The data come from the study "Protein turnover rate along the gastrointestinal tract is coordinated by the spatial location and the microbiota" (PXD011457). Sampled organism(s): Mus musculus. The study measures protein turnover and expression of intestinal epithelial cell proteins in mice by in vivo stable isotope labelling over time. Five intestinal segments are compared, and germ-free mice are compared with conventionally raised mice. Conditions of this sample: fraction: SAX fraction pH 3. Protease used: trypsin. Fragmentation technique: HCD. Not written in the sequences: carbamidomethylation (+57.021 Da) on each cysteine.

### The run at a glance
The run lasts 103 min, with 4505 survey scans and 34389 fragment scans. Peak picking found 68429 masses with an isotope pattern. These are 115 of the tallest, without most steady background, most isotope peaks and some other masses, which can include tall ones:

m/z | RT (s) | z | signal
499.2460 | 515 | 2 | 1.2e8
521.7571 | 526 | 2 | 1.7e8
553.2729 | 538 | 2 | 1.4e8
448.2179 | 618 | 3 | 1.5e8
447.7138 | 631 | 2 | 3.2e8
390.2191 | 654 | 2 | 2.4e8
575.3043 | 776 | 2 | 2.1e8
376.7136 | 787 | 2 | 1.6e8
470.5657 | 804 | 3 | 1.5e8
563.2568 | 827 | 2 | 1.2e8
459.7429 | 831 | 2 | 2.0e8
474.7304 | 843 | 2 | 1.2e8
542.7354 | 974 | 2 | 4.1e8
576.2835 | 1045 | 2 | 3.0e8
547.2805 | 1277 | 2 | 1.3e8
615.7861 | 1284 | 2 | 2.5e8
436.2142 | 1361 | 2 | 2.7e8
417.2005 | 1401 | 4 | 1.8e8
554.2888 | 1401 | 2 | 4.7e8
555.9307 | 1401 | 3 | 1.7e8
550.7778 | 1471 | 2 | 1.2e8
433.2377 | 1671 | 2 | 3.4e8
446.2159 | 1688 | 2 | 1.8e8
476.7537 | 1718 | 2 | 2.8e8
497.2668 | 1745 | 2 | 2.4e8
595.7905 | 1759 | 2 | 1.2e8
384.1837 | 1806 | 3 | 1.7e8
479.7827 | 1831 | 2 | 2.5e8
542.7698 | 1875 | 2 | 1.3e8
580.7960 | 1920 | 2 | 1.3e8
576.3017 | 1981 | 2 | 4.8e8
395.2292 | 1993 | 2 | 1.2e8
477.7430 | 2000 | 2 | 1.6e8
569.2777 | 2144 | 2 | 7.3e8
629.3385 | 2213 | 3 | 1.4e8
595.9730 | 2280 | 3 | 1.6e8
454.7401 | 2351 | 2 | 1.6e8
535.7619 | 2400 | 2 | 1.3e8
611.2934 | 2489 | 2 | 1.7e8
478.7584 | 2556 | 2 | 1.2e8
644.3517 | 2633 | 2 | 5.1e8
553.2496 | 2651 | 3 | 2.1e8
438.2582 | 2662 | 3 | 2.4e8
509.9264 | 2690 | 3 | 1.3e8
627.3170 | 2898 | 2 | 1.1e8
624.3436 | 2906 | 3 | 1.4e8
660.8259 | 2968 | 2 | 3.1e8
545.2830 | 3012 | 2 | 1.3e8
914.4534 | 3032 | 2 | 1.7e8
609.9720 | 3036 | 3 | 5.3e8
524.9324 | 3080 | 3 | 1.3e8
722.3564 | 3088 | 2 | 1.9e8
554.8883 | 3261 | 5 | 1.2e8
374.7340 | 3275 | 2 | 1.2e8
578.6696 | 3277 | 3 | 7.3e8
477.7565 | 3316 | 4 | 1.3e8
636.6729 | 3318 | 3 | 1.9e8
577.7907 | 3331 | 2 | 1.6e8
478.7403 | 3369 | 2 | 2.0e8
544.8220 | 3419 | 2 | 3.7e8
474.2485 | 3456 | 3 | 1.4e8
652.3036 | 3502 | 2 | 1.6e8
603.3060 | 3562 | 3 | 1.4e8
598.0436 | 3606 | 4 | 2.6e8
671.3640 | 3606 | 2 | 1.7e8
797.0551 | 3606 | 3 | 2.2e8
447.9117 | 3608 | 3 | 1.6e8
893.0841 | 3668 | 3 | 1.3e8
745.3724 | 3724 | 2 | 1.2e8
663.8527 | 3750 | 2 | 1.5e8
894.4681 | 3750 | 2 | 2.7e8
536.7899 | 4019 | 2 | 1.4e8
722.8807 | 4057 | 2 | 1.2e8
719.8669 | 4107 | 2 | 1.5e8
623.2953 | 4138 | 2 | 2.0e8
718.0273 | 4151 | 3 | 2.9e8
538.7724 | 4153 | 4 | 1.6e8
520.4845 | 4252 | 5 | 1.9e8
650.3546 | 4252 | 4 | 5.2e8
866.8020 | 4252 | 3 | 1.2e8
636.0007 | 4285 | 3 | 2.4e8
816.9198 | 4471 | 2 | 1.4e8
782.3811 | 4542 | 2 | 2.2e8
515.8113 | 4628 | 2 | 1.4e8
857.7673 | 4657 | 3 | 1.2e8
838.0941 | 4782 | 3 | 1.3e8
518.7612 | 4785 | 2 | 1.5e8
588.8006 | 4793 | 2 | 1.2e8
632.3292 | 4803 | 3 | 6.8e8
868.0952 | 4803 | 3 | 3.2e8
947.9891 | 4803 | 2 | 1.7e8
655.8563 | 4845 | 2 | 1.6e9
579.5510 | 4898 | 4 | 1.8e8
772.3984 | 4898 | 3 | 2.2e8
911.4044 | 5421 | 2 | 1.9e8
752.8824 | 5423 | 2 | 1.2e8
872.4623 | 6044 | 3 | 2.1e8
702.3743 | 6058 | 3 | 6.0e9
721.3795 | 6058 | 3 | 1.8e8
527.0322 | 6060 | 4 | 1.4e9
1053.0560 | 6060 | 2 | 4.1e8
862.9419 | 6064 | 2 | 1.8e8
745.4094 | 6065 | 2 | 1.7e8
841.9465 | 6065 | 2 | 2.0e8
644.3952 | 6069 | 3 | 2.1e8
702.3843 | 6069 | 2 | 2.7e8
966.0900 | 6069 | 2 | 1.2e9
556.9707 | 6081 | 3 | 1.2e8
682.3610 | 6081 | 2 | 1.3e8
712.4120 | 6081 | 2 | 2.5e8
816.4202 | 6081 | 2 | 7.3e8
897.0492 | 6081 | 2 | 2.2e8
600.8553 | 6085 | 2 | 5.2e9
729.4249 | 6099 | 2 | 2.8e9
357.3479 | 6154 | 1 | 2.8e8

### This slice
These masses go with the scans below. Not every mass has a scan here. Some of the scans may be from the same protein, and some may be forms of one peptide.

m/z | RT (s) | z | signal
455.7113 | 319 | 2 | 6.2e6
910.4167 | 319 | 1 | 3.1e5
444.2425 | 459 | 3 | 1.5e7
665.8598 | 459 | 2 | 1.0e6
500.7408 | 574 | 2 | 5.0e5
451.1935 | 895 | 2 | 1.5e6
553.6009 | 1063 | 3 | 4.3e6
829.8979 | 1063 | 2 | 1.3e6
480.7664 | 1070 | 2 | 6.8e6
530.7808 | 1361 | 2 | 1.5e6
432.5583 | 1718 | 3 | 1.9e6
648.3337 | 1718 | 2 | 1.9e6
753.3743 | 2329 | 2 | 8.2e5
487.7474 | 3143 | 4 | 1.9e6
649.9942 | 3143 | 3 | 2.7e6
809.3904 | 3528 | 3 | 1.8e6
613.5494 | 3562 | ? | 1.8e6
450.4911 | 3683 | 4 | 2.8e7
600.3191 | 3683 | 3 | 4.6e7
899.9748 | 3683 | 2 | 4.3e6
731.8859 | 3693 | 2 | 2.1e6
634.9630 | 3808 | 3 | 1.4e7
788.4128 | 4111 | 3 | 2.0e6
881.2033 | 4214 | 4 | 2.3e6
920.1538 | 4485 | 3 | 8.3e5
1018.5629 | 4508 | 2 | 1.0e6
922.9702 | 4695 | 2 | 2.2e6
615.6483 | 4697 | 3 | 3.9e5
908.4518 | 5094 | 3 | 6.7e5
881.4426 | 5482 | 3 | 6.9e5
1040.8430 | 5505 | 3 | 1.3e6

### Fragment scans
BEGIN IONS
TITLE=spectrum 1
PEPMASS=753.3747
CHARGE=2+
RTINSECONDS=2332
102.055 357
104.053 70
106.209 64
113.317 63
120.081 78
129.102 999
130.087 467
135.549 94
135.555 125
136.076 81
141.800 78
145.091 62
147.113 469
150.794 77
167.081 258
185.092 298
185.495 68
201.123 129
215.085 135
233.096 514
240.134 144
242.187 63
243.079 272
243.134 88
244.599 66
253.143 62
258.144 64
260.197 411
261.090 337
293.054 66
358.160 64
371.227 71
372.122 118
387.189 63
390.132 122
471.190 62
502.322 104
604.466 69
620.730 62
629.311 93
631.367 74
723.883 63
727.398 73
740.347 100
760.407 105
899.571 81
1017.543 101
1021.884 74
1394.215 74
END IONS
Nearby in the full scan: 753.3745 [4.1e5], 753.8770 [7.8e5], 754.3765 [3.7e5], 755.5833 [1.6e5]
Candidate: EMEVEKEELELK
Est. probability: 99%
Also possible: none found
Fragment ions: 102.055 is a1, 104.053 is imm M, 129.102 is y1-H2O, 130.087 is y1-NH3, 147.113 is y1, 233.096 is a2, 240.134 is internal EK-H2O, 242.187 is y2-H2O, 243.079 is b2-H2O, 243.134 is internal EL, 258.144 is internal EK, 260.197 is y2, 261.090 is b2, 358.160 is internal EVE, 371.227 is y3-H2O, 372.122 is b3-H2O, 387.189 is internal EKE, 390.132 is b3, 471.190 is b4-H2O, 502.322 is y4, 631.367 is y5, 760.407 is y6, 1017.543 is y8

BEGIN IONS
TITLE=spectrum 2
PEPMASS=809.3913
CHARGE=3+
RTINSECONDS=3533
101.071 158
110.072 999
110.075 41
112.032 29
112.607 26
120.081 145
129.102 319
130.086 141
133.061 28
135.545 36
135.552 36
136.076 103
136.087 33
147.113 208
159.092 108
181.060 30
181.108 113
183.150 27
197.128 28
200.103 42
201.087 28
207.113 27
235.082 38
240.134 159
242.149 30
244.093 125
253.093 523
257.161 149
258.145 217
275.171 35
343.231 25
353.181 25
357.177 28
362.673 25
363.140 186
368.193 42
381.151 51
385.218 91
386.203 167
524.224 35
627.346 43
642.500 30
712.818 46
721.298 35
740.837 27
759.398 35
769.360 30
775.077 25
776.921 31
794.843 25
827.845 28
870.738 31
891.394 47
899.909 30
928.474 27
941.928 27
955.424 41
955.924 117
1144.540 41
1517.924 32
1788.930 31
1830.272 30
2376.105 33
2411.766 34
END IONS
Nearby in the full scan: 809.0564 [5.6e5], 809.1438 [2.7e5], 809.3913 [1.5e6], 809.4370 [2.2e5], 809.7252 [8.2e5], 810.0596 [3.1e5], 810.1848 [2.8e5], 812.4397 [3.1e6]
Candidate: HDQAAESAQAMRQLEDQLQQK as its M+1 isotope
Est. probability: 99%
Also possible: none found
Fragment ions: 101.071 is imm Q, 110.072 is imm H, 129.102 is y1-H2O, 130.086 is y1-NH3, 147.113 is y1, 200.103 is internal QA, 201.087 is internal AE, 235.082 is b2-H2O, 242.149 is internal QL, 244.093 is internal DQ, 253.093 is b2, 257.161 is y2-H2O, 258.145 is y2-NH3, 275.171 is y2, 357.177 is internal DQL, 363.140 is b3-H2O, 381.151 is b3, 385.218 is y3-H2O, 386.203 is y3-NH3, 627.346 is y5-NH3, 712.818 is b13++, 759.398 is y6, 769.360 is b14++, 891.394 is b16++, 955.424 is b17++, 955.924 is b17++ M+1, 1144.540 is y20++

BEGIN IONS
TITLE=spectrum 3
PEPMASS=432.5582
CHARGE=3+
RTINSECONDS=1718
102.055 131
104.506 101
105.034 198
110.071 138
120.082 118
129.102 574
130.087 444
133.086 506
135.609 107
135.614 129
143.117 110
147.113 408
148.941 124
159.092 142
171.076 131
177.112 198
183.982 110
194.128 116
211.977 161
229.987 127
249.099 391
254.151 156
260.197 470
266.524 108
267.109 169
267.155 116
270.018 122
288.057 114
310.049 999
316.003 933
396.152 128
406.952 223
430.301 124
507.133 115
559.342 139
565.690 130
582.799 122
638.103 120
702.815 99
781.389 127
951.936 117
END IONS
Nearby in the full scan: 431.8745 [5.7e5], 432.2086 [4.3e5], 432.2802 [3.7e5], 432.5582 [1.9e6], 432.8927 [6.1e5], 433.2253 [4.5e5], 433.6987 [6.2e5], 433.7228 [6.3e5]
Candidate: EHENNLEGIIK
Est. probability: 99%
Also possible: none found
Fragment ions: 102.055 is a1, 110.071 is imm H, 129.102 is y1-H2O, 130.087 is y1-NH3, 147.113 is y1, 249.099 is b2-H2O, 260.197 is y2, 267.109 is b2, 396.152 is b3, 430.301 is y4, 559.342 is y5

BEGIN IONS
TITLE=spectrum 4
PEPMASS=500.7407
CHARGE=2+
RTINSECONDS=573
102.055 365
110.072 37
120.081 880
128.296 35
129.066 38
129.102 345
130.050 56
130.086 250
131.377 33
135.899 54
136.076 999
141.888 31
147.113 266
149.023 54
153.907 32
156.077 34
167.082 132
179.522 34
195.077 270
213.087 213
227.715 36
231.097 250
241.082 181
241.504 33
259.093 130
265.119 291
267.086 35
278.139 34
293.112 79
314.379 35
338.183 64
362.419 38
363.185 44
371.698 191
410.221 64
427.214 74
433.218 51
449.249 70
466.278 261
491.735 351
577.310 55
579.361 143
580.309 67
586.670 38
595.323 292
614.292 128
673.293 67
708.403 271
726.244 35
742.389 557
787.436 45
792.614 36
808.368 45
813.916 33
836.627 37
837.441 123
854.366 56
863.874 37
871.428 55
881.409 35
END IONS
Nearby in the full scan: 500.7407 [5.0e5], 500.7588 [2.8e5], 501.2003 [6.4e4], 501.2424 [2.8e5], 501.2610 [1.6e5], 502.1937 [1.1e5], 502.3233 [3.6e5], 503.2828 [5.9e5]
Candidate: EEFERYK
Est. probability: 99%
Also possible: none found
Fragment ions: 102.055 is a1, 120.081 is imm F, 129.102 is y1-H2O, 130.086 is y1-NH3, 136.076 is imm Y, 147.113 is y1, 231.097 is a2, 241.082 is b2-H2O, 259.093 is b2, 363.185 is y5-NH3++, 371.698 is y5++, 427.214 is y6-H2O++, 433.218 is internal FER, 449.249 is y3-NH3, 466.278 is y3, 491.735 is precursor-H2O++, 577.310 is y4-H2O, 595.323 is y4, 673.293 is b5-H2O, 742.389 is y5, 854.366 is b6, 871.428 is y6

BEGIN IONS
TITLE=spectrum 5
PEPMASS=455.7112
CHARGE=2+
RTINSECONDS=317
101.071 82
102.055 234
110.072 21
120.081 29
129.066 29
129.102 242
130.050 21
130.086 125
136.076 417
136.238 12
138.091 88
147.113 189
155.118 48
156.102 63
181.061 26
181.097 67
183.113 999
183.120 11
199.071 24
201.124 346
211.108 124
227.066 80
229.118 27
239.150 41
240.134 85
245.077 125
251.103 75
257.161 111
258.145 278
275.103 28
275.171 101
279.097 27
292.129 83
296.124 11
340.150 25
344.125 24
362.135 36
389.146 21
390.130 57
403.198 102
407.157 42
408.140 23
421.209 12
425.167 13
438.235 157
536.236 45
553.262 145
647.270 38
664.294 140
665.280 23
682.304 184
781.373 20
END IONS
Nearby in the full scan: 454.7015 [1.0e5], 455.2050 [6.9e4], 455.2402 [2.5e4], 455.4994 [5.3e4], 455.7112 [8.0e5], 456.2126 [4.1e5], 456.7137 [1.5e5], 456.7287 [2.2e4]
Candidate: EVEDYQK
Est. probability: 99%
Also possible: none found
Fragment ions: 101.071 is imm Q, 102.055 is a1, 129.102 is y1-H2O, 130.086 is y1-NH3, 136.076 is imm Y, 147.113 is y1, 201.124 is a2, 211.108 is b2-H2O, 227.066 is internal ED-H2O, 229.118 is b2, 245.077 is internal ED, 251.103 is internal DY-CO, 257.161 is y2-H2O, 258.145 is y2-NH3, 275.171 is y2, 279.097 is internal DY, 292.129 is internal YQ, 340.150 is b3-H2O, 390.130 is internal EDY-H2O, 407.157 is internal DYQ, 408.140 is internal EDY, 421.209 is y3-NH3, 438.235 is y3, 536.236 is y4-NH3, 553.262 is y4, 664.294 is y5-H2O, 665.280 is y5-NH3, 682.304 is y5, 781.373 is y6

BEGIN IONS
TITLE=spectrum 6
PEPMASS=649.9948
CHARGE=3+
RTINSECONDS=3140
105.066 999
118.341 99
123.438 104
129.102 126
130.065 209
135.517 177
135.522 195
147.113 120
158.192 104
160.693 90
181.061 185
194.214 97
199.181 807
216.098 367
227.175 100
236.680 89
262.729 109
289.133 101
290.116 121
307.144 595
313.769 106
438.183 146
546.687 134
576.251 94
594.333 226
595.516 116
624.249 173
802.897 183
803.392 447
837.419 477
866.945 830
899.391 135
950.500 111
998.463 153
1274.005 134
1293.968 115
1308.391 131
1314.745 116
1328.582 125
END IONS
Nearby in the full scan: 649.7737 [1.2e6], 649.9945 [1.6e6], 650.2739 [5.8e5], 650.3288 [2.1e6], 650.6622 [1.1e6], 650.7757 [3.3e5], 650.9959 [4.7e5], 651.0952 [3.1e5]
Candidate: SQPERDWVLNEFRSGK
Est. probability: 90%
Also possible: none found
Fragment ions: 129.102 is y1-H2O, 147.113 is y1, 216.098 is b2, 594.333 is y5, 837.419 is y7, 866.945 is y14++, 899.391 is b7, 950.500 is y8, 998.463 is b8

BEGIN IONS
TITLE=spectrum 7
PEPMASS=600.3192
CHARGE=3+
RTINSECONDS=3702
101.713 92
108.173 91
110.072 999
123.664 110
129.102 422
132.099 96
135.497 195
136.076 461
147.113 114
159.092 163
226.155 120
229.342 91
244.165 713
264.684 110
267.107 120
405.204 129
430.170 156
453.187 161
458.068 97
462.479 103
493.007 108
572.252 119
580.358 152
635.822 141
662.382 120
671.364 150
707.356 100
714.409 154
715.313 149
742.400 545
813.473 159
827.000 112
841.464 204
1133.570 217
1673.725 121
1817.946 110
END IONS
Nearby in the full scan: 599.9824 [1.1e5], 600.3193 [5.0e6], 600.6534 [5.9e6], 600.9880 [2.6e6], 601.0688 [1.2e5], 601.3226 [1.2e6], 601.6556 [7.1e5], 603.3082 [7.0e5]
Candidate: AVRALCAVYEHWVPK
Est. probability: 99%
Also possible: none found
Fragment ions: 110.072 is imm H, 129.102 is y1-H2O, 136.076 is imm Y, 147.113 is y1, 159.092 is imm W, 226.155 is y2-H2O, 244.165 is y2, 267.107 is internal EH, 430.170 is internal YEH, 453.187 is internal EHW, 635.822 is b11++, 671.364 is b6, 714.409 is a7, 742.400 is b7, 813.473 is a8, 841.464 is b8, 1133.570 is b10

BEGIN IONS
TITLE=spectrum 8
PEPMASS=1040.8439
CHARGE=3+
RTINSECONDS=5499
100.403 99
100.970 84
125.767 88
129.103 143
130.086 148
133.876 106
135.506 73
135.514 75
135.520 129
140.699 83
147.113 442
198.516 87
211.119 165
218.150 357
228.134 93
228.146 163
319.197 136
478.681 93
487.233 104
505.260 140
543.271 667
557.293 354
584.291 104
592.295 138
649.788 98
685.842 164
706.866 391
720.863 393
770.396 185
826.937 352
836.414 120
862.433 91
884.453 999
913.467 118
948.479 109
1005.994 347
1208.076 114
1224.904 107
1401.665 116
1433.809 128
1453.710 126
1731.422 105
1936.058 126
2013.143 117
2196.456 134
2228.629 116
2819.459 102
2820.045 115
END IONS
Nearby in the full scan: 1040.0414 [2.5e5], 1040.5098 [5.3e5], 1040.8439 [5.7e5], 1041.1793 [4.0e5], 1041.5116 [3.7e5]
Candidate: ARPTRAETSDVANAVLDGADCIMLSGETAK as its M+1 isotope
Est. probability: 99%
Also possible: none found
Fragment ions: 129.103 is y1-H2O, 130.086 is y1-NH3, 147.113 is y1, 211.119 is b2-NH3, 218.150 is y2, 228.146 is b2, 319.197 is y3, 505.260 is y5, 543.271 is b10++, 584.291 is b11-NH3++, 592.295 is y6, 720.863 is b14++, 770.396 is b15++, 826.937 is b16++, 836.414 is y8, 884.453 is b17++, 948.479 is b19++, 1005.994 is b20++, 1208.076 is b23++

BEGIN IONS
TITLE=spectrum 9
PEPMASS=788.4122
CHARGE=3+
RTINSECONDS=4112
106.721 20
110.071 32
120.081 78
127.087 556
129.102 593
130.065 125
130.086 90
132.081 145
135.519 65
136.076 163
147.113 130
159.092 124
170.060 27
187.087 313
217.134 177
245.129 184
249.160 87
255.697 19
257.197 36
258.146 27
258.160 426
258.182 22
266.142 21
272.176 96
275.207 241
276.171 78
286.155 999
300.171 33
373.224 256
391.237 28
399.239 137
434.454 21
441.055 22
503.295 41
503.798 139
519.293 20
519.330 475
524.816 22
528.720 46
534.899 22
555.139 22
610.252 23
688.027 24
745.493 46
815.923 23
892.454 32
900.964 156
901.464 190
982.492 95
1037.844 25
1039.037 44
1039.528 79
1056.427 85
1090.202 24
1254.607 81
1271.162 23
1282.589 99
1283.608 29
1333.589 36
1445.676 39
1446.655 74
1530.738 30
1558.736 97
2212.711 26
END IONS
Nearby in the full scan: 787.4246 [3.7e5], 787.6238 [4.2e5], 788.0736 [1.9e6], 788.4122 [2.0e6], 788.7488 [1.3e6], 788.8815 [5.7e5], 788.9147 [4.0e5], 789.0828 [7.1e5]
Candidate: VWIYPEGTRNDNGDLLPFKK as its M+1 isotope
Est. probability: 90%
Also possible: none found
Fragment ions: 120.081 is imm F, 129.102 is y1-H2O, 130.086 is y1-NH3, 136.076 is imm Y, 147.113 is y1, 159.092 is imm W, 217.134 is internal PF-CO, 245.129 is internal PF, 257.197 is y2-H2O, 258.160 is a2, 258.182 is y2-NH3, 272.176 is internal WI-CO, 275.207 is y2, 276.171 is internal FK, 286.155 is b2, 300.171 is internal WI, 373.224 is internal PFK, 399.239 is b3, 519.330 is y4, 745.493 is y6, 892.454 is y16-NH3++, 900.964 is y16++, 901.464 is y16++ M+1, 982.492 is y17++, 1039.037 is y18++, 1445.676 is b12

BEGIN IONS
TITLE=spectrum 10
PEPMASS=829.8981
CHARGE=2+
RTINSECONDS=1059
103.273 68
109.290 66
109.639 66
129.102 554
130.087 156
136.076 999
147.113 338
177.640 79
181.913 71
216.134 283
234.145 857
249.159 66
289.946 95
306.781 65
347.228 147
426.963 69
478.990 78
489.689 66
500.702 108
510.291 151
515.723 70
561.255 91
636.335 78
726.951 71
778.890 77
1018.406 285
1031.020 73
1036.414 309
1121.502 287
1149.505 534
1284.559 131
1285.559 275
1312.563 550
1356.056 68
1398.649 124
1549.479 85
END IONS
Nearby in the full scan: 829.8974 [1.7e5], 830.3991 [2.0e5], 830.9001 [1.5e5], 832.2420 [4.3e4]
Candidate: DTGDTRESSSIYISK
Est. probability: 90%
Also possible: none found
Fragment ions: 129.102 is y1-H2O, 130.087 is y1-NH3, 136.076 is imm Y, 147.113 is y1, 216.134 is y2-H2O, 234.145 is y2, 347.228 is y3, 510.291 is y4, 1018.406 is b10-H2O, 1036.414 is b10, 1121.502 is a11, 1149.505 is b11, 1312.563 is b12

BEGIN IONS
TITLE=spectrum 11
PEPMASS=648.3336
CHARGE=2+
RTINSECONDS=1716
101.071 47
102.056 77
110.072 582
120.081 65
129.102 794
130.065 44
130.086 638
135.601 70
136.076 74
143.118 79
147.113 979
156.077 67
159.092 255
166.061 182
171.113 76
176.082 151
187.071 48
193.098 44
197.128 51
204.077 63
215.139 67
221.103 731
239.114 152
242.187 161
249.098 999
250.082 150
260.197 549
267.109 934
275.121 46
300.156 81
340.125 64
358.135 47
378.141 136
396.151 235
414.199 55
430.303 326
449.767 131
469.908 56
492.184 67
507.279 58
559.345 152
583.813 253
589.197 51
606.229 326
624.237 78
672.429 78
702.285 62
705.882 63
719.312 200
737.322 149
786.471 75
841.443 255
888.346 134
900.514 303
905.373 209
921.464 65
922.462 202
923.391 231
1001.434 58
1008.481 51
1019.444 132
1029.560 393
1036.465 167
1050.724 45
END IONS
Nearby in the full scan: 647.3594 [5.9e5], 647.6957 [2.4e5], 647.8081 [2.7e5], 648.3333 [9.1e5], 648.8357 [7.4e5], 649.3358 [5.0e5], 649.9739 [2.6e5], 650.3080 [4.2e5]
Same neutral mass as scan 3, in a different charge state and at about the same time. Recurring here: scan 3's b2, b3, y1, y2, y4 and y5.
Candidate: EHENNLEGIIK
Est. probability: 99%
Also possible: none found
Fragment ions: 102.056 is a1, 110.072 is imm H, 129.102 is y1-H2O, 130.086 is y1-NH3, 143.118 is internal GI-CO, 147.113 is y1, 171.113 is internal GI, 187.071 is internal EG, 239.114 is a2, 242.187 is y2-H2O, 249.098 is b2-H2O, 260.197 is y2, 267.109 is b2, 300.156 is internal LEG, 340.125 is internal ENN-H2O, 358.135 is internal ENN, 378.141 is b3-H2O, 396.151 is b3, 414.199 is internal NLEG, 430.303 is y4, 492.184 is b4-H2O, 559.345 is y5, 583.813 is y10++, 606.229 is b5-H2O, 624.237 is b5, 672.429 is y6, 719.312 is b6-H2O, 737.322 is b6, 786.471 is y7, 900.514 is y8, 905.373 is b8-H2O, 923.391 is b8, 1008.481 is a9, 1019.444 is b9-NH3, 1029.560 is y9, 1036.465 is b9

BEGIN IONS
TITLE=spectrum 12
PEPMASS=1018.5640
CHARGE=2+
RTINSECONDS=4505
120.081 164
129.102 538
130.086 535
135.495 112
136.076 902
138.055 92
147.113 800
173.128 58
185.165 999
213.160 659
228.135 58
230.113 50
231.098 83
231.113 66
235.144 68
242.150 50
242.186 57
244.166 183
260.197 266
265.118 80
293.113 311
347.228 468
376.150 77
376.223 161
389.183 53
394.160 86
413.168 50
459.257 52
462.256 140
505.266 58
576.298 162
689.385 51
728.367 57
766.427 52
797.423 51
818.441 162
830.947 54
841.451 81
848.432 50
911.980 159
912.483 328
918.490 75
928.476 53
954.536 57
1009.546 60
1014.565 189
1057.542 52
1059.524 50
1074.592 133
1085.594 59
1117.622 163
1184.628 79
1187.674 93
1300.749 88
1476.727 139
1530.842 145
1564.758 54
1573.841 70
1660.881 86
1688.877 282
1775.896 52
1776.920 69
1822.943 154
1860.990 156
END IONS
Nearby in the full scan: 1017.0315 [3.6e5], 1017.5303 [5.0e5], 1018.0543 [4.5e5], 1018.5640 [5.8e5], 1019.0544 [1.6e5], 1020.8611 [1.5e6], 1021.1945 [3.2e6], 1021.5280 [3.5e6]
Candidate: LVYETELLRTQLNDSLK as its M+1 isotope
Est. probability: 99%
Also possible: none found
Fragment ions: 129.102 is y1-H2O, 130.086 is y1-NH3, 136.076 is imm Y, 147.113 is y1, 185.165 is a2, 213.160 is b2, 228.135 is internal LN, 230.113 is internal TQ, 231.098 is internal ET, 242.150 is internal QL, 242.186 is y2-H2O, 260.197 is y2, 265.118 is internal YE-CO, 293.113 is internal YE, 347.228 is y3, 376.150 is internal YET-H2O, 376.223 is b3, 394.160 is internal YET, 462.256 is y4, 505.266 is b4, 576.298 is y5, 689.385 is y6, 848.432 is b7, 911.980 is y15++, 912.483 is y15++ M+1, 918.490 is y8, 1009.546 is precursor-NH3++, 1074.592 is y9, 1117.622 is b9, 1187.674 is y10, 1300.749 is y11, 1530.842 is y13, 1573.841 is b13, 1660.881 is a14, 1688.877 is b14, 1775.896 is b15, 1822.943 is y15

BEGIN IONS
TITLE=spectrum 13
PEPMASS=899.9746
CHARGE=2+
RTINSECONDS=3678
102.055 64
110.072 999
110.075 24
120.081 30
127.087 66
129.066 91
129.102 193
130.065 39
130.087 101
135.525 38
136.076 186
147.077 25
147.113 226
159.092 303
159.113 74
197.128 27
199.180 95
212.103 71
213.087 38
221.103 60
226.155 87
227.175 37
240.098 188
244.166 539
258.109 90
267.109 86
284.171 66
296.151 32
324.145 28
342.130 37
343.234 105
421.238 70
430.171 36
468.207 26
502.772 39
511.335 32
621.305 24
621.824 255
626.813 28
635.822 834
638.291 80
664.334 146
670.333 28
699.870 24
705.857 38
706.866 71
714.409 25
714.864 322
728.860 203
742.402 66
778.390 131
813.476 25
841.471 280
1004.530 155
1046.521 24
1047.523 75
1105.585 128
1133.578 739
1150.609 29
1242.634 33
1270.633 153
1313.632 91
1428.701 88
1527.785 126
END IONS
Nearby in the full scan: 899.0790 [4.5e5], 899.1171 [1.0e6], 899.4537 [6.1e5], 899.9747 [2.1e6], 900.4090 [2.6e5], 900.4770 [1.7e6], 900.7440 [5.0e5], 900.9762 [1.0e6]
Same neutral mass as scan 7, in a different charge state and at about the same time. The peaks in common include that scan's b7, b8, b10, b11++, y1 and y2.
Candidate: AVRALCAVYEHWVPK
Est. probability: 99%
Also possible: none found
Fragment ions: 102.055 is imm E, 110.072 is imm H, 129.102 is y1-H2O, 130.087 is y1-NH3, 136.076 is imm Y, 147.113 is y1, 159.092 is imm W, 197.128 is internal VP, 226.155 is y2-H2O, 244.166 is y2, 267.109 is internal EH, 296.151 is internal HW-CO, 324.145 is internal HW, 343.234 is y3, 421.238 is b8++, 430.171 is internal YEH, 502.772 is b9++, 511.335 is b5, 626.813 is b11-H2O++, 635.822 is b11++, 714.409 is a7, 728.860 is b12++, 742.402 is b7, 778.390 is b13++, 813.476 is a8, 841.471 is b8, 1004.530 is b9, 1105.585 is a10, 1133.578 is b10, 1242.634 is a11, 1270.633 is b11

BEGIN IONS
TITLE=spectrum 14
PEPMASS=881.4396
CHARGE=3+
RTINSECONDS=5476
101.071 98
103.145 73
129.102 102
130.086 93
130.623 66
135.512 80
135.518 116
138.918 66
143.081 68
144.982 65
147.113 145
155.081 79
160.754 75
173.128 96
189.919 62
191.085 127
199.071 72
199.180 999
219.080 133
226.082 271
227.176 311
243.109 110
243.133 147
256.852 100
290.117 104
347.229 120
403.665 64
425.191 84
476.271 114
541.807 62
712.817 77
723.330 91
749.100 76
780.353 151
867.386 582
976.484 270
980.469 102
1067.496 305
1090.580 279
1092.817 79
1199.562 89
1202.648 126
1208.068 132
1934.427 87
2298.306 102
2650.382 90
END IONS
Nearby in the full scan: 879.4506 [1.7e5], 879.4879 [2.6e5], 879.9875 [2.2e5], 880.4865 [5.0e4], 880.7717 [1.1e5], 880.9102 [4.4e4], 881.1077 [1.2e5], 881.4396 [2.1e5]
Candidate: LIAEMDRFLLENQSLSGSCESLK as its M+2 isotope
Est. probability: 80%
Also possible: LIAEMDRFLLEN[Deamidated]QSLSGSCESLK as its M+1 isotope, 15%
Fragment ions for the first candidate: 101.071 is imm Q, 129.102 is y1-H2O, 130.086 is y1-NH3, 147.113 is y1, 199.180 is a2, 227.176 is b2, 243.109 is internal NQ, 243.133 is internal LE, 347.229 is y3, 425.191 is y8-H2O++, 476.271 is y4, 723.330 is y6, 780.353 is y7, 867.386 is y8, 976.484 is b8, 980.469 is y9, 1067.496 is y10, 1202.648 is b10

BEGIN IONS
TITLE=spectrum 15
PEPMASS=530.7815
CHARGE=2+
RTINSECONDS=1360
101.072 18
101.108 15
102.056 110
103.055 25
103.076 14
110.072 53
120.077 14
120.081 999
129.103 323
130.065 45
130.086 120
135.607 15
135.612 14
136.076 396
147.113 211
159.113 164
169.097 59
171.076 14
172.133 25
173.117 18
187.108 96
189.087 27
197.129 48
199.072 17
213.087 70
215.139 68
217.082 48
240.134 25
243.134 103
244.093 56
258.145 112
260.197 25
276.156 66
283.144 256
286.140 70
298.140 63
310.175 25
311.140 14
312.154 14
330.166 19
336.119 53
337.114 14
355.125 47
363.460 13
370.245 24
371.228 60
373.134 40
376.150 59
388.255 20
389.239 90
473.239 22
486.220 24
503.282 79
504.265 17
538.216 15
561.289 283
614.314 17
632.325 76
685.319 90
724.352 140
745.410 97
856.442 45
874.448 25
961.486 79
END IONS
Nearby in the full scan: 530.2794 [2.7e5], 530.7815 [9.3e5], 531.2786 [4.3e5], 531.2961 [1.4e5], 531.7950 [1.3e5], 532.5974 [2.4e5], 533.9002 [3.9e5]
Candidate: VSEIEDQLK
Est. probability: 99%
Also possible: none found
Fragment ions: 101.072 is imm Q, 101.108 is imm K, 102.056 is imm E, 129.103 is y1-H2O, 130.086 is y1-NH3, 147.113 is y1, 159.113 is a2, 169.097 is b2-H2O, 187.108 is b2, 260.197 is y2, 298.140 is b3-H2O, 312.154 is internal SEI-H2O, 330.166 is internal SEI, 355.125 is internal EDQ-H2O, 370.245 is y3-H2O, 371.228 is y3-NH3, 373.134 is internal EDQ, 388.255 is y3, 486.220 is internal IEDQ, 503.282 is y4, 614.314 is y5-H2O, 632.325 is y5, 745.410 is y6, 856.442 is y7-H2O, 874.448 is y7, 961.486 is y8

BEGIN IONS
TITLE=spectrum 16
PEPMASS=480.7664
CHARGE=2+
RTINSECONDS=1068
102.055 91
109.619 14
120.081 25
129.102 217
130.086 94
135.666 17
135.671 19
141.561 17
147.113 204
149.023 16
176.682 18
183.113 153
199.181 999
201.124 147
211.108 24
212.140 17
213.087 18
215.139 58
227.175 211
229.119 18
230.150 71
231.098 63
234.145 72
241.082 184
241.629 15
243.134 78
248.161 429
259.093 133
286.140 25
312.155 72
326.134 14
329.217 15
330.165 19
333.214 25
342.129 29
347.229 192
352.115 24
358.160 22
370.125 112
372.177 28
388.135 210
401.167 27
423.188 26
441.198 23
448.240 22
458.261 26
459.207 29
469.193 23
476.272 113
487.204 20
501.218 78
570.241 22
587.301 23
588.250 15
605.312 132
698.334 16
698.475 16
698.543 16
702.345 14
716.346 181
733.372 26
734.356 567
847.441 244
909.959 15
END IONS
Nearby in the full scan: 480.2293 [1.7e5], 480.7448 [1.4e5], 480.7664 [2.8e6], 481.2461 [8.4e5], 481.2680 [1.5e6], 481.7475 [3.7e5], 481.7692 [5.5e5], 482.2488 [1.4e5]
Candidate: LLEEEVTK
Est. probability: 99%
Also possible: none found
Fragment ions: 102.055 is imm E, 129.102 is y1-H2O, 130.086 is y1-NH3, 147.113 is y1, 183.113 is internal VT-H2O, 199.181 is a2, 201.124 is internal VT, 215.139 is internal LE-CO, 227.175 is b2, 230.150 is y2-H2O, 231.098 is internal EE-CO, 241.082 is internal EE-H2O, 243.134 is internal LE, 248.161 is y2, 259.093 is internal EE, 312.155 is internal EVT-H2O, 329.217 is y3-H2O, 330.165 is internal EVT, 347.229 is y3, 358.160 is internal EEV, 370.125 is internal EEE-H2O, 372.177 is internal LEE, 388.135 is internal EEE, 458.261 is y4-H2O, 459.207 is internal EEVT, 476.272 is y4, 487.204 is internal EEEV, 501.218 is internal LEEE, 587.301 is y5-H2O, 605.312 is y5, 716.346 is y6-H2O, 734.356 is y6, 847.441 is y7
Further peaks fit a co-eluting peptide: EVDGLDVSK (2+, m/z 481.25): 229.119 is b2, 234.145 is y2, 333.214 is y3, 401.167 is b4, 448.240 is y4, 733.372 is y7

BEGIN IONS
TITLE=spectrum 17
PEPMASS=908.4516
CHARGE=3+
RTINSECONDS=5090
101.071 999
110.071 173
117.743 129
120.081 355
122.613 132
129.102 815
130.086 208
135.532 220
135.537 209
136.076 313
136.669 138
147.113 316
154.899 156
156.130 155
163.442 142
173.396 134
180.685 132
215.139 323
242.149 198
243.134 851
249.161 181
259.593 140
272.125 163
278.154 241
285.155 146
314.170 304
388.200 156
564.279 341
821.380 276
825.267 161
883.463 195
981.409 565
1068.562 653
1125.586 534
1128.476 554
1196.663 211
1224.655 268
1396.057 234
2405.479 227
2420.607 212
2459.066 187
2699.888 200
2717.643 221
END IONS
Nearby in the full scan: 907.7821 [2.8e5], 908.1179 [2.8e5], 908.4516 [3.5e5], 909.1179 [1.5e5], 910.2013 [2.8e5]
Candidate: IEALQRELDGVQLQFCEQGTQMK as its M+2 isotope
Est. probability: 98%
Also possible: none found
Fragment ions: 101.071 is imm Q, 120.081 is imm F, 129.102 is y1-H2O, 130.086 is y1-NH3, 147.113 is y1, 215.139 is a2, 242.149 is internal LQ, 243.134 is b2, 272.125 is internal DGV, 278.154 is y2, 285.155 is internal GVQ, 314.170 is b3, 388.200 is y3-H2O, 564.279 is y5, 821.380 is y7, 981.409 is y8, 1068.562 is b9, 1125.586 is b10, 1128.476 is y9, 1196.663 is a11, 1224.655 is b11

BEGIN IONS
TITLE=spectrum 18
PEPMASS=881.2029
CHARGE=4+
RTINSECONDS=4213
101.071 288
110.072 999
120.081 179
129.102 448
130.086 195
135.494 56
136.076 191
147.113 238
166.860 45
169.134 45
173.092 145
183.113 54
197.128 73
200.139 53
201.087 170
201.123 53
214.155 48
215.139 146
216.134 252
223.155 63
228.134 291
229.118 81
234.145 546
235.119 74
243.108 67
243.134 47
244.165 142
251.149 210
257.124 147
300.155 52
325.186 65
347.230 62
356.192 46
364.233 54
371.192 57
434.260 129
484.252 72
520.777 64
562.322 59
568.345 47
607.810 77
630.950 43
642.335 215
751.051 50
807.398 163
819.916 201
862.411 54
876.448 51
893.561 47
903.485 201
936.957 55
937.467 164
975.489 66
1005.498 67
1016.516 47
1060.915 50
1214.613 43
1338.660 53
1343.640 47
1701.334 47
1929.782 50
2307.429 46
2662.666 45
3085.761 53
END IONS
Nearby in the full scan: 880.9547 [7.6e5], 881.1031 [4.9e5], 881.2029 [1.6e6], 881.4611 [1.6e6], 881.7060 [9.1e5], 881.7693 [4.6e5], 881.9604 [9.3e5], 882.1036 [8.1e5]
Candidate: LNQQLTSKDEQLLHLSSELESSHNQVQSISK as its M+1 isotope
Est. probability: 98%
Also possible: none found
Fragment ions: 101.071 is imm Q, 110.072 is imm H, 129.102 is y1-H2O, 130.086 is y1-NH3, 147.113 is y1, 183.113 is internal LS-H2O, 197.128 is internal LT-H2O, 200.139 is a2, 201.123 is internal LS, 215.139 is internal LT, 216.134 is y2-H2O, 223.155 is internal LH-CO, 228.134 is b2, 234.145 is y2, 243.108 is internal NQ, 243.134 is internal EL, 251.149 is internal LH, 257.124 is internal QQ, 347.230 is y3, 356.192 is b3, 364.233 is internal LLH, 371.192 is internal EQL, 434.260 is y4, 484.252 is b4, 520.777 is y9++, 562.322 is y5, 607.810 is y11++, 876.448 is precursor-H2O++++, 903.485 is y8, 975.489 is y26+++, 1005.498 is y18++, 1214.613 is y11

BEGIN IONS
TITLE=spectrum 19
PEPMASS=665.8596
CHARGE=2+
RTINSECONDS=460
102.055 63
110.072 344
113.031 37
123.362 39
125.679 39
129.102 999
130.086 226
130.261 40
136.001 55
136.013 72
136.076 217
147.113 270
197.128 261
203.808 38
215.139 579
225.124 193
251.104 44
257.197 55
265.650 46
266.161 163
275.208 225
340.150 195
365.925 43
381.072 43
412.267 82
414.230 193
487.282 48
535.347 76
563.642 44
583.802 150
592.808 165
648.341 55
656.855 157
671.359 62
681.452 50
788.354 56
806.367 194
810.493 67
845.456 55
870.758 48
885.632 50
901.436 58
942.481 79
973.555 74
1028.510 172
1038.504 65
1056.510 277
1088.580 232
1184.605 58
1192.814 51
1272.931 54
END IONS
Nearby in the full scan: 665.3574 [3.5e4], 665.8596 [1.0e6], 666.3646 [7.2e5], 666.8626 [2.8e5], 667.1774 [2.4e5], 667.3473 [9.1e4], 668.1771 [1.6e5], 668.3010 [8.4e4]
Candidate: ELDYERIHKK
Est. probability: 99%
Also possible: none found
Fragment ions: 102.055 is a1, 110.072 is imm H, 129.102 is y1-H2O, 130.086 is y1-NH3, 136.076 is imm Y, 147.113 is y1, 215.139 is a2, 225.124 is b2-H2O, 257.197 is y2-H2O, 266.161 is internal HK, 275.208 is y2, 340.150 is b3-H2O, 412.267 is y3, 487.282 is y7++, 535.347 is internal RIHK, 583.802 is b9-H2O++, 592.808 is b9++, 656.855 is precursor-H2O++, 681.452 is y5, 788.354 is b6-H2O, 806.367 is b6, 810.493 is y6, 901.436 is b7-H2O, 973.555 is y7, 1028.510 is a8, 1038.504 is b8-H2O, 1056.510 is b8, 1088.580 is y8, 1184.605 is b9

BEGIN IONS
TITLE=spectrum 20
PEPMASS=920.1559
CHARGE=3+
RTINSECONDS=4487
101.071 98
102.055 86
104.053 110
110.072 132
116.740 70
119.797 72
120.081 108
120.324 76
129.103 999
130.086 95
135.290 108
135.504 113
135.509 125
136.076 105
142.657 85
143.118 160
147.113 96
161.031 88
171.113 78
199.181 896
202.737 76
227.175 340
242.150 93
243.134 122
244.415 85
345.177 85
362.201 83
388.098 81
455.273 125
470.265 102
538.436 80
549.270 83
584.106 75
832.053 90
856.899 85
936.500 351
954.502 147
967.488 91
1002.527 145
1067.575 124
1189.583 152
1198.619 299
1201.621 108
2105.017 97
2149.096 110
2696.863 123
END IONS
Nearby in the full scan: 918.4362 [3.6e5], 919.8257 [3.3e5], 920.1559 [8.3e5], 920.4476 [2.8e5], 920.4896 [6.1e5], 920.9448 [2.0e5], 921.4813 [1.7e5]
Candidate: LLEAGSSLDIRNAKGETPLDMALQSK as its M+1 isotope
Est. probability: 60%
Also possible: something else, 40%
Fragment ions: 101.071 is imm Q, 102.055 is imm E, 104.053 is imm M, 129.103 is y1-H2O, 130.086 is y1-NH3, 147.113 is y1, 199.181 is a2, 227.175 is b2, 345.177 is y3-NH3, 362.201 is y3, 455.273 is internal IRNA, 936.500 is y17++, 1002.527 is y9, 1198.619 is b23++, 1201.621 is y23++

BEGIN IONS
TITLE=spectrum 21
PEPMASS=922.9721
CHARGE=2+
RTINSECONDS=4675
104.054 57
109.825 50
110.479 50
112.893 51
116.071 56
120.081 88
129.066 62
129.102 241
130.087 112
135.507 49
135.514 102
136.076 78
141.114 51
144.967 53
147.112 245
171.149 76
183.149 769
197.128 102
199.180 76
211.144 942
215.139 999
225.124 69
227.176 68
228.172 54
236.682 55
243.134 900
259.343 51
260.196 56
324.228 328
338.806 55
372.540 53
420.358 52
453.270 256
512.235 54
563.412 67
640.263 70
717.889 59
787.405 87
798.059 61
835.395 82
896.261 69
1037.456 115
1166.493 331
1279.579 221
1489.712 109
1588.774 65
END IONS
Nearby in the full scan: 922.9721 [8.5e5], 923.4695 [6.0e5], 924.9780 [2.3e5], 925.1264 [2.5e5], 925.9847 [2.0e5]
Candidate: EILPLIEDSSNCDIVK
Est. probability: 99%
Also possible: none found
Fragment ions: 129.102 is y1-H2O, 130.087 is y1-NH3, 147.112 is y1, 183.149 is internal LP-CO, 199.180 is internal IL-CO, 211.144 is internal LP, 215.139 is a2, 225.124 is b2-H2O, 227.176 is internal IL, 228.172 is y2-H2O, 243.134 is b2, 324.228 is internal ILP, 453.270 is b4, 835.395 is y7, 1037.456 is y9, 1166.493 is y10, 1279.579 is y11, 1489.712 is y13

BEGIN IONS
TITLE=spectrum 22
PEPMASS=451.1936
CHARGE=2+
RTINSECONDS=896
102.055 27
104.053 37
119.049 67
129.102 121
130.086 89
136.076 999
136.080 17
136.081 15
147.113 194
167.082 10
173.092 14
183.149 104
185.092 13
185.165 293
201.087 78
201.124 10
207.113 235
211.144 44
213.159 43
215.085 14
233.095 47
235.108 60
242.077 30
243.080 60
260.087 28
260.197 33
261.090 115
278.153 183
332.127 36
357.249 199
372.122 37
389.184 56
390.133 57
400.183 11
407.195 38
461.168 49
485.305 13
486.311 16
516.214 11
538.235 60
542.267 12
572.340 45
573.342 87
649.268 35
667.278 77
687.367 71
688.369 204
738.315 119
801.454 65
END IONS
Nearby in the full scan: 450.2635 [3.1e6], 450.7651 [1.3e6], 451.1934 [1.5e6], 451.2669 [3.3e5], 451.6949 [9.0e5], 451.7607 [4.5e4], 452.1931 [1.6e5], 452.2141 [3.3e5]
Candidate: YAEMEMK
Est. probability: 99%
Also possible: none found
Fragment ions: 102.055 is imm E, 104.053 is imm M, 129.102 is y1-H2O, 130.086 is y1-NH3, 136.076 is imm Y, 147.113 is y1, 173.092 is internal AE-CO, 201.087 is internal AE, 207.113 is a2, 233.095 is internal EM-CO, 235.108 is b2, 243.080 is internal EM-H2O, 261.090 is internal EM, 278.153 is y2, 332.127 is internal AEM, 372.122 is internal EME-H2O, 389.184 is y3-H2O, 390.133 is internal EME, 407.195 is y3, 461.168 is internal AEME, 538.235 is y4, 649.268 is y5-H2O, 667.278 is y5, 738.315 is y6
Further peaks fit a co-eluting peptide: VLDSGAPIK (2+, m/z 450.26): 213.159 is b2, 260.197 is y2, 357.249 is y3, 485.305 is y5, 572.340 is y6, 687.367 is y7

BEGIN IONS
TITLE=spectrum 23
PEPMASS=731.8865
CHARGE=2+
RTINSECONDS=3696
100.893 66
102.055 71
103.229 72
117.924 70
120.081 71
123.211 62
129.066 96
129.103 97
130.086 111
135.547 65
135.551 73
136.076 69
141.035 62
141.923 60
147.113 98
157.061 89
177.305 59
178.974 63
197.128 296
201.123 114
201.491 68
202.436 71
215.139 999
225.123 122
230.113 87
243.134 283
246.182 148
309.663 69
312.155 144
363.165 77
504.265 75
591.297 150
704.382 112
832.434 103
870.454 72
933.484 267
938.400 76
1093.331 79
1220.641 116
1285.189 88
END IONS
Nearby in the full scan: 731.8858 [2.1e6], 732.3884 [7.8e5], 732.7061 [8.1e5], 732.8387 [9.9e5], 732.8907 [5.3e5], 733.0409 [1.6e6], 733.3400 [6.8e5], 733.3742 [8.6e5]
Candidate: EISSLTQLSEEVK
Est. probability: 99%
Also possible: none found
Fragment ions: 102.055 is a1, 129.103 is y1-H2O, 130.086 is y1-NH3, 147.113 is y1, 201.123 is internal IS, 215.139 is a2, 225.123 is b2-H2O, 230.113 is internal TQ, 243.134 is b2, 246.182 is y2, 312.155 is b3-H2O, 504.265 is y4, 591.297 is y5, 704.382 is y6, 832.434 is y7, 933.484 is y8, 1220.641 is y11

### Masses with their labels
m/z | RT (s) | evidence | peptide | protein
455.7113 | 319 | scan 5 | EVEDYQK | Mrps35
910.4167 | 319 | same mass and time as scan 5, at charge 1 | EVEDYQK | Mrps35
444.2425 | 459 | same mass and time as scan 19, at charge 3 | ELDYERIHKK | Ugdh
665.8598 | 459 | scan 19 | ELDYERIHKK | Ugdh
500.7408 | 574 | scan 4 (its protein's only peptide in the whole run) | EEFERYK | Gcc1 (rests on one peptide)
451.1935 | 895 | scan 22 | YAEMEMK | Crnkl1
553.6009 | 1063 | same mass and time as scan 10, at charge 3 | DTGDTRESSSIYISK | Ugdh
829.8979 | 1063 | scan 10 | DTGDTRESSSIYISK | Ugdh
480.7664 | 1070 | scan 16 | LLEEEVTK | Golgb1
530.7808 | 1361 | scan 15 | VSEIEDQLK | Golgb1
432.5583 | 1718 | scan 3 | EHENNLEGIIK | Golgb1
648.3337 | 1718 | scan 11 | EHENNLEGIIK | Golgb1
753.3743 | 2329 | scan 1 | EMEVEKEELELK | Golgb1
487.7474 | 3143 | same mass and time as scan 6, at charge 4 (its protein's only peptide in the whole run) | SQPERDWVLNEFRSGK | Ddx17 (rests on one peptide)
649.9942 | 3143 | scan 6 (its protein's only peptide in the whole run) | SQPERDWVLNEFRSGK | Ddx17 (rests on one peptide)
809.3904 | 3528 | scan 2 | HDQAAESAQAMRQLEDQLQQK as its M+1 isotope | Golgb1
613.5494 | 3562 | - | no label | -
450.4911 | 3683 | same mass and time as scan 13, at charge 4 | AVRALCAVYEHWVPK | Ugdh
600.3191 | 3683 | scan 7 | AVRALCAVYEHWVPK | Ugdh
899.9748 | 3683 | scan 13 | AVRALCAVYEHWVPK | Ugdh
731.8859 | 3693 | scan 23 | EISSLTQLSEEVK | Golgb1
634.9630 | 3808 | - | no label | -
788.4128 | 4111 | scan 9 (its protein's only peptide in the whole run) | VWIYPEGTRNDNGDLLPFKK as its M+1 isotope | Agpat2 (rests on one peptide)
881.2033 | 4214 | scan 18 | LNQQLTSKDEQLLHLSSELESSHNQVQSISK as its M+1 isotope | Golgb1
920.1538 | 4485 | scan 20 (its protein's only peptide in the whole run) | LLEAGSSLDIRNAKGETPLDMALQSK as its M+1 isotope (uncertain) | Zdhhc13, if the peptide is right (rests on one peptide)
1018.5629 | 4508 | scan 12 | LVYETELLRTQLNDSLK as its M+1 isotope | Golgb1
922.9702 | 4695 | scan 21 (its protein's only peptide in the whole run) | EILPLIEDSSNCDIVK | Zdhhc13 (rests on one peptide)
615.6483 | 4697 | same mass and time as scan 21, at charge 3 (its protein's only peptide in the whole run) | EILPLIEDSSNCDIVK | Zdhhc13 (rests on one peptide)
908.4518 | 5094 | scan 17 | IEALQRELDGVQLQFCEQGTQMK as its M+2 isotope | Golgb1
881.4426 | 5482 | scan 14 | LIAEMDRFLLENQSLSGSCESLK as its M+2 isotope (uncertain) | Golgb1
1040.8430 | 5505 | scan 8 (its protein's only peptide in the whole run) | ARPTRAETSDVANAVLDGADCIMLSGETAK as its M+1 isotope | Pklr (rests on one peptide)

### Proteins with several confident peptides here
- Scans 1, 2, 3, 11, 12, 14, 15, 16, 17, 18 and 23: 10 peptides of Golgb1 protein (Golgb1, B2RWW2). These scans cover residues 418-438, 718-730, 813-835, 1302-1313, 1540-1562, 1874-1881, 2321-2331, 2654-2662, 2785-2815 and 3002-3018 of its 3238 residues.
- Scans 7, 10, 13 and 19: 3 peptides of UDP-glucose 6-dehydrogenase (Ugdh, O70475). These scans cover residues 191-205, 341-355 and 422-431 of its 493 residues.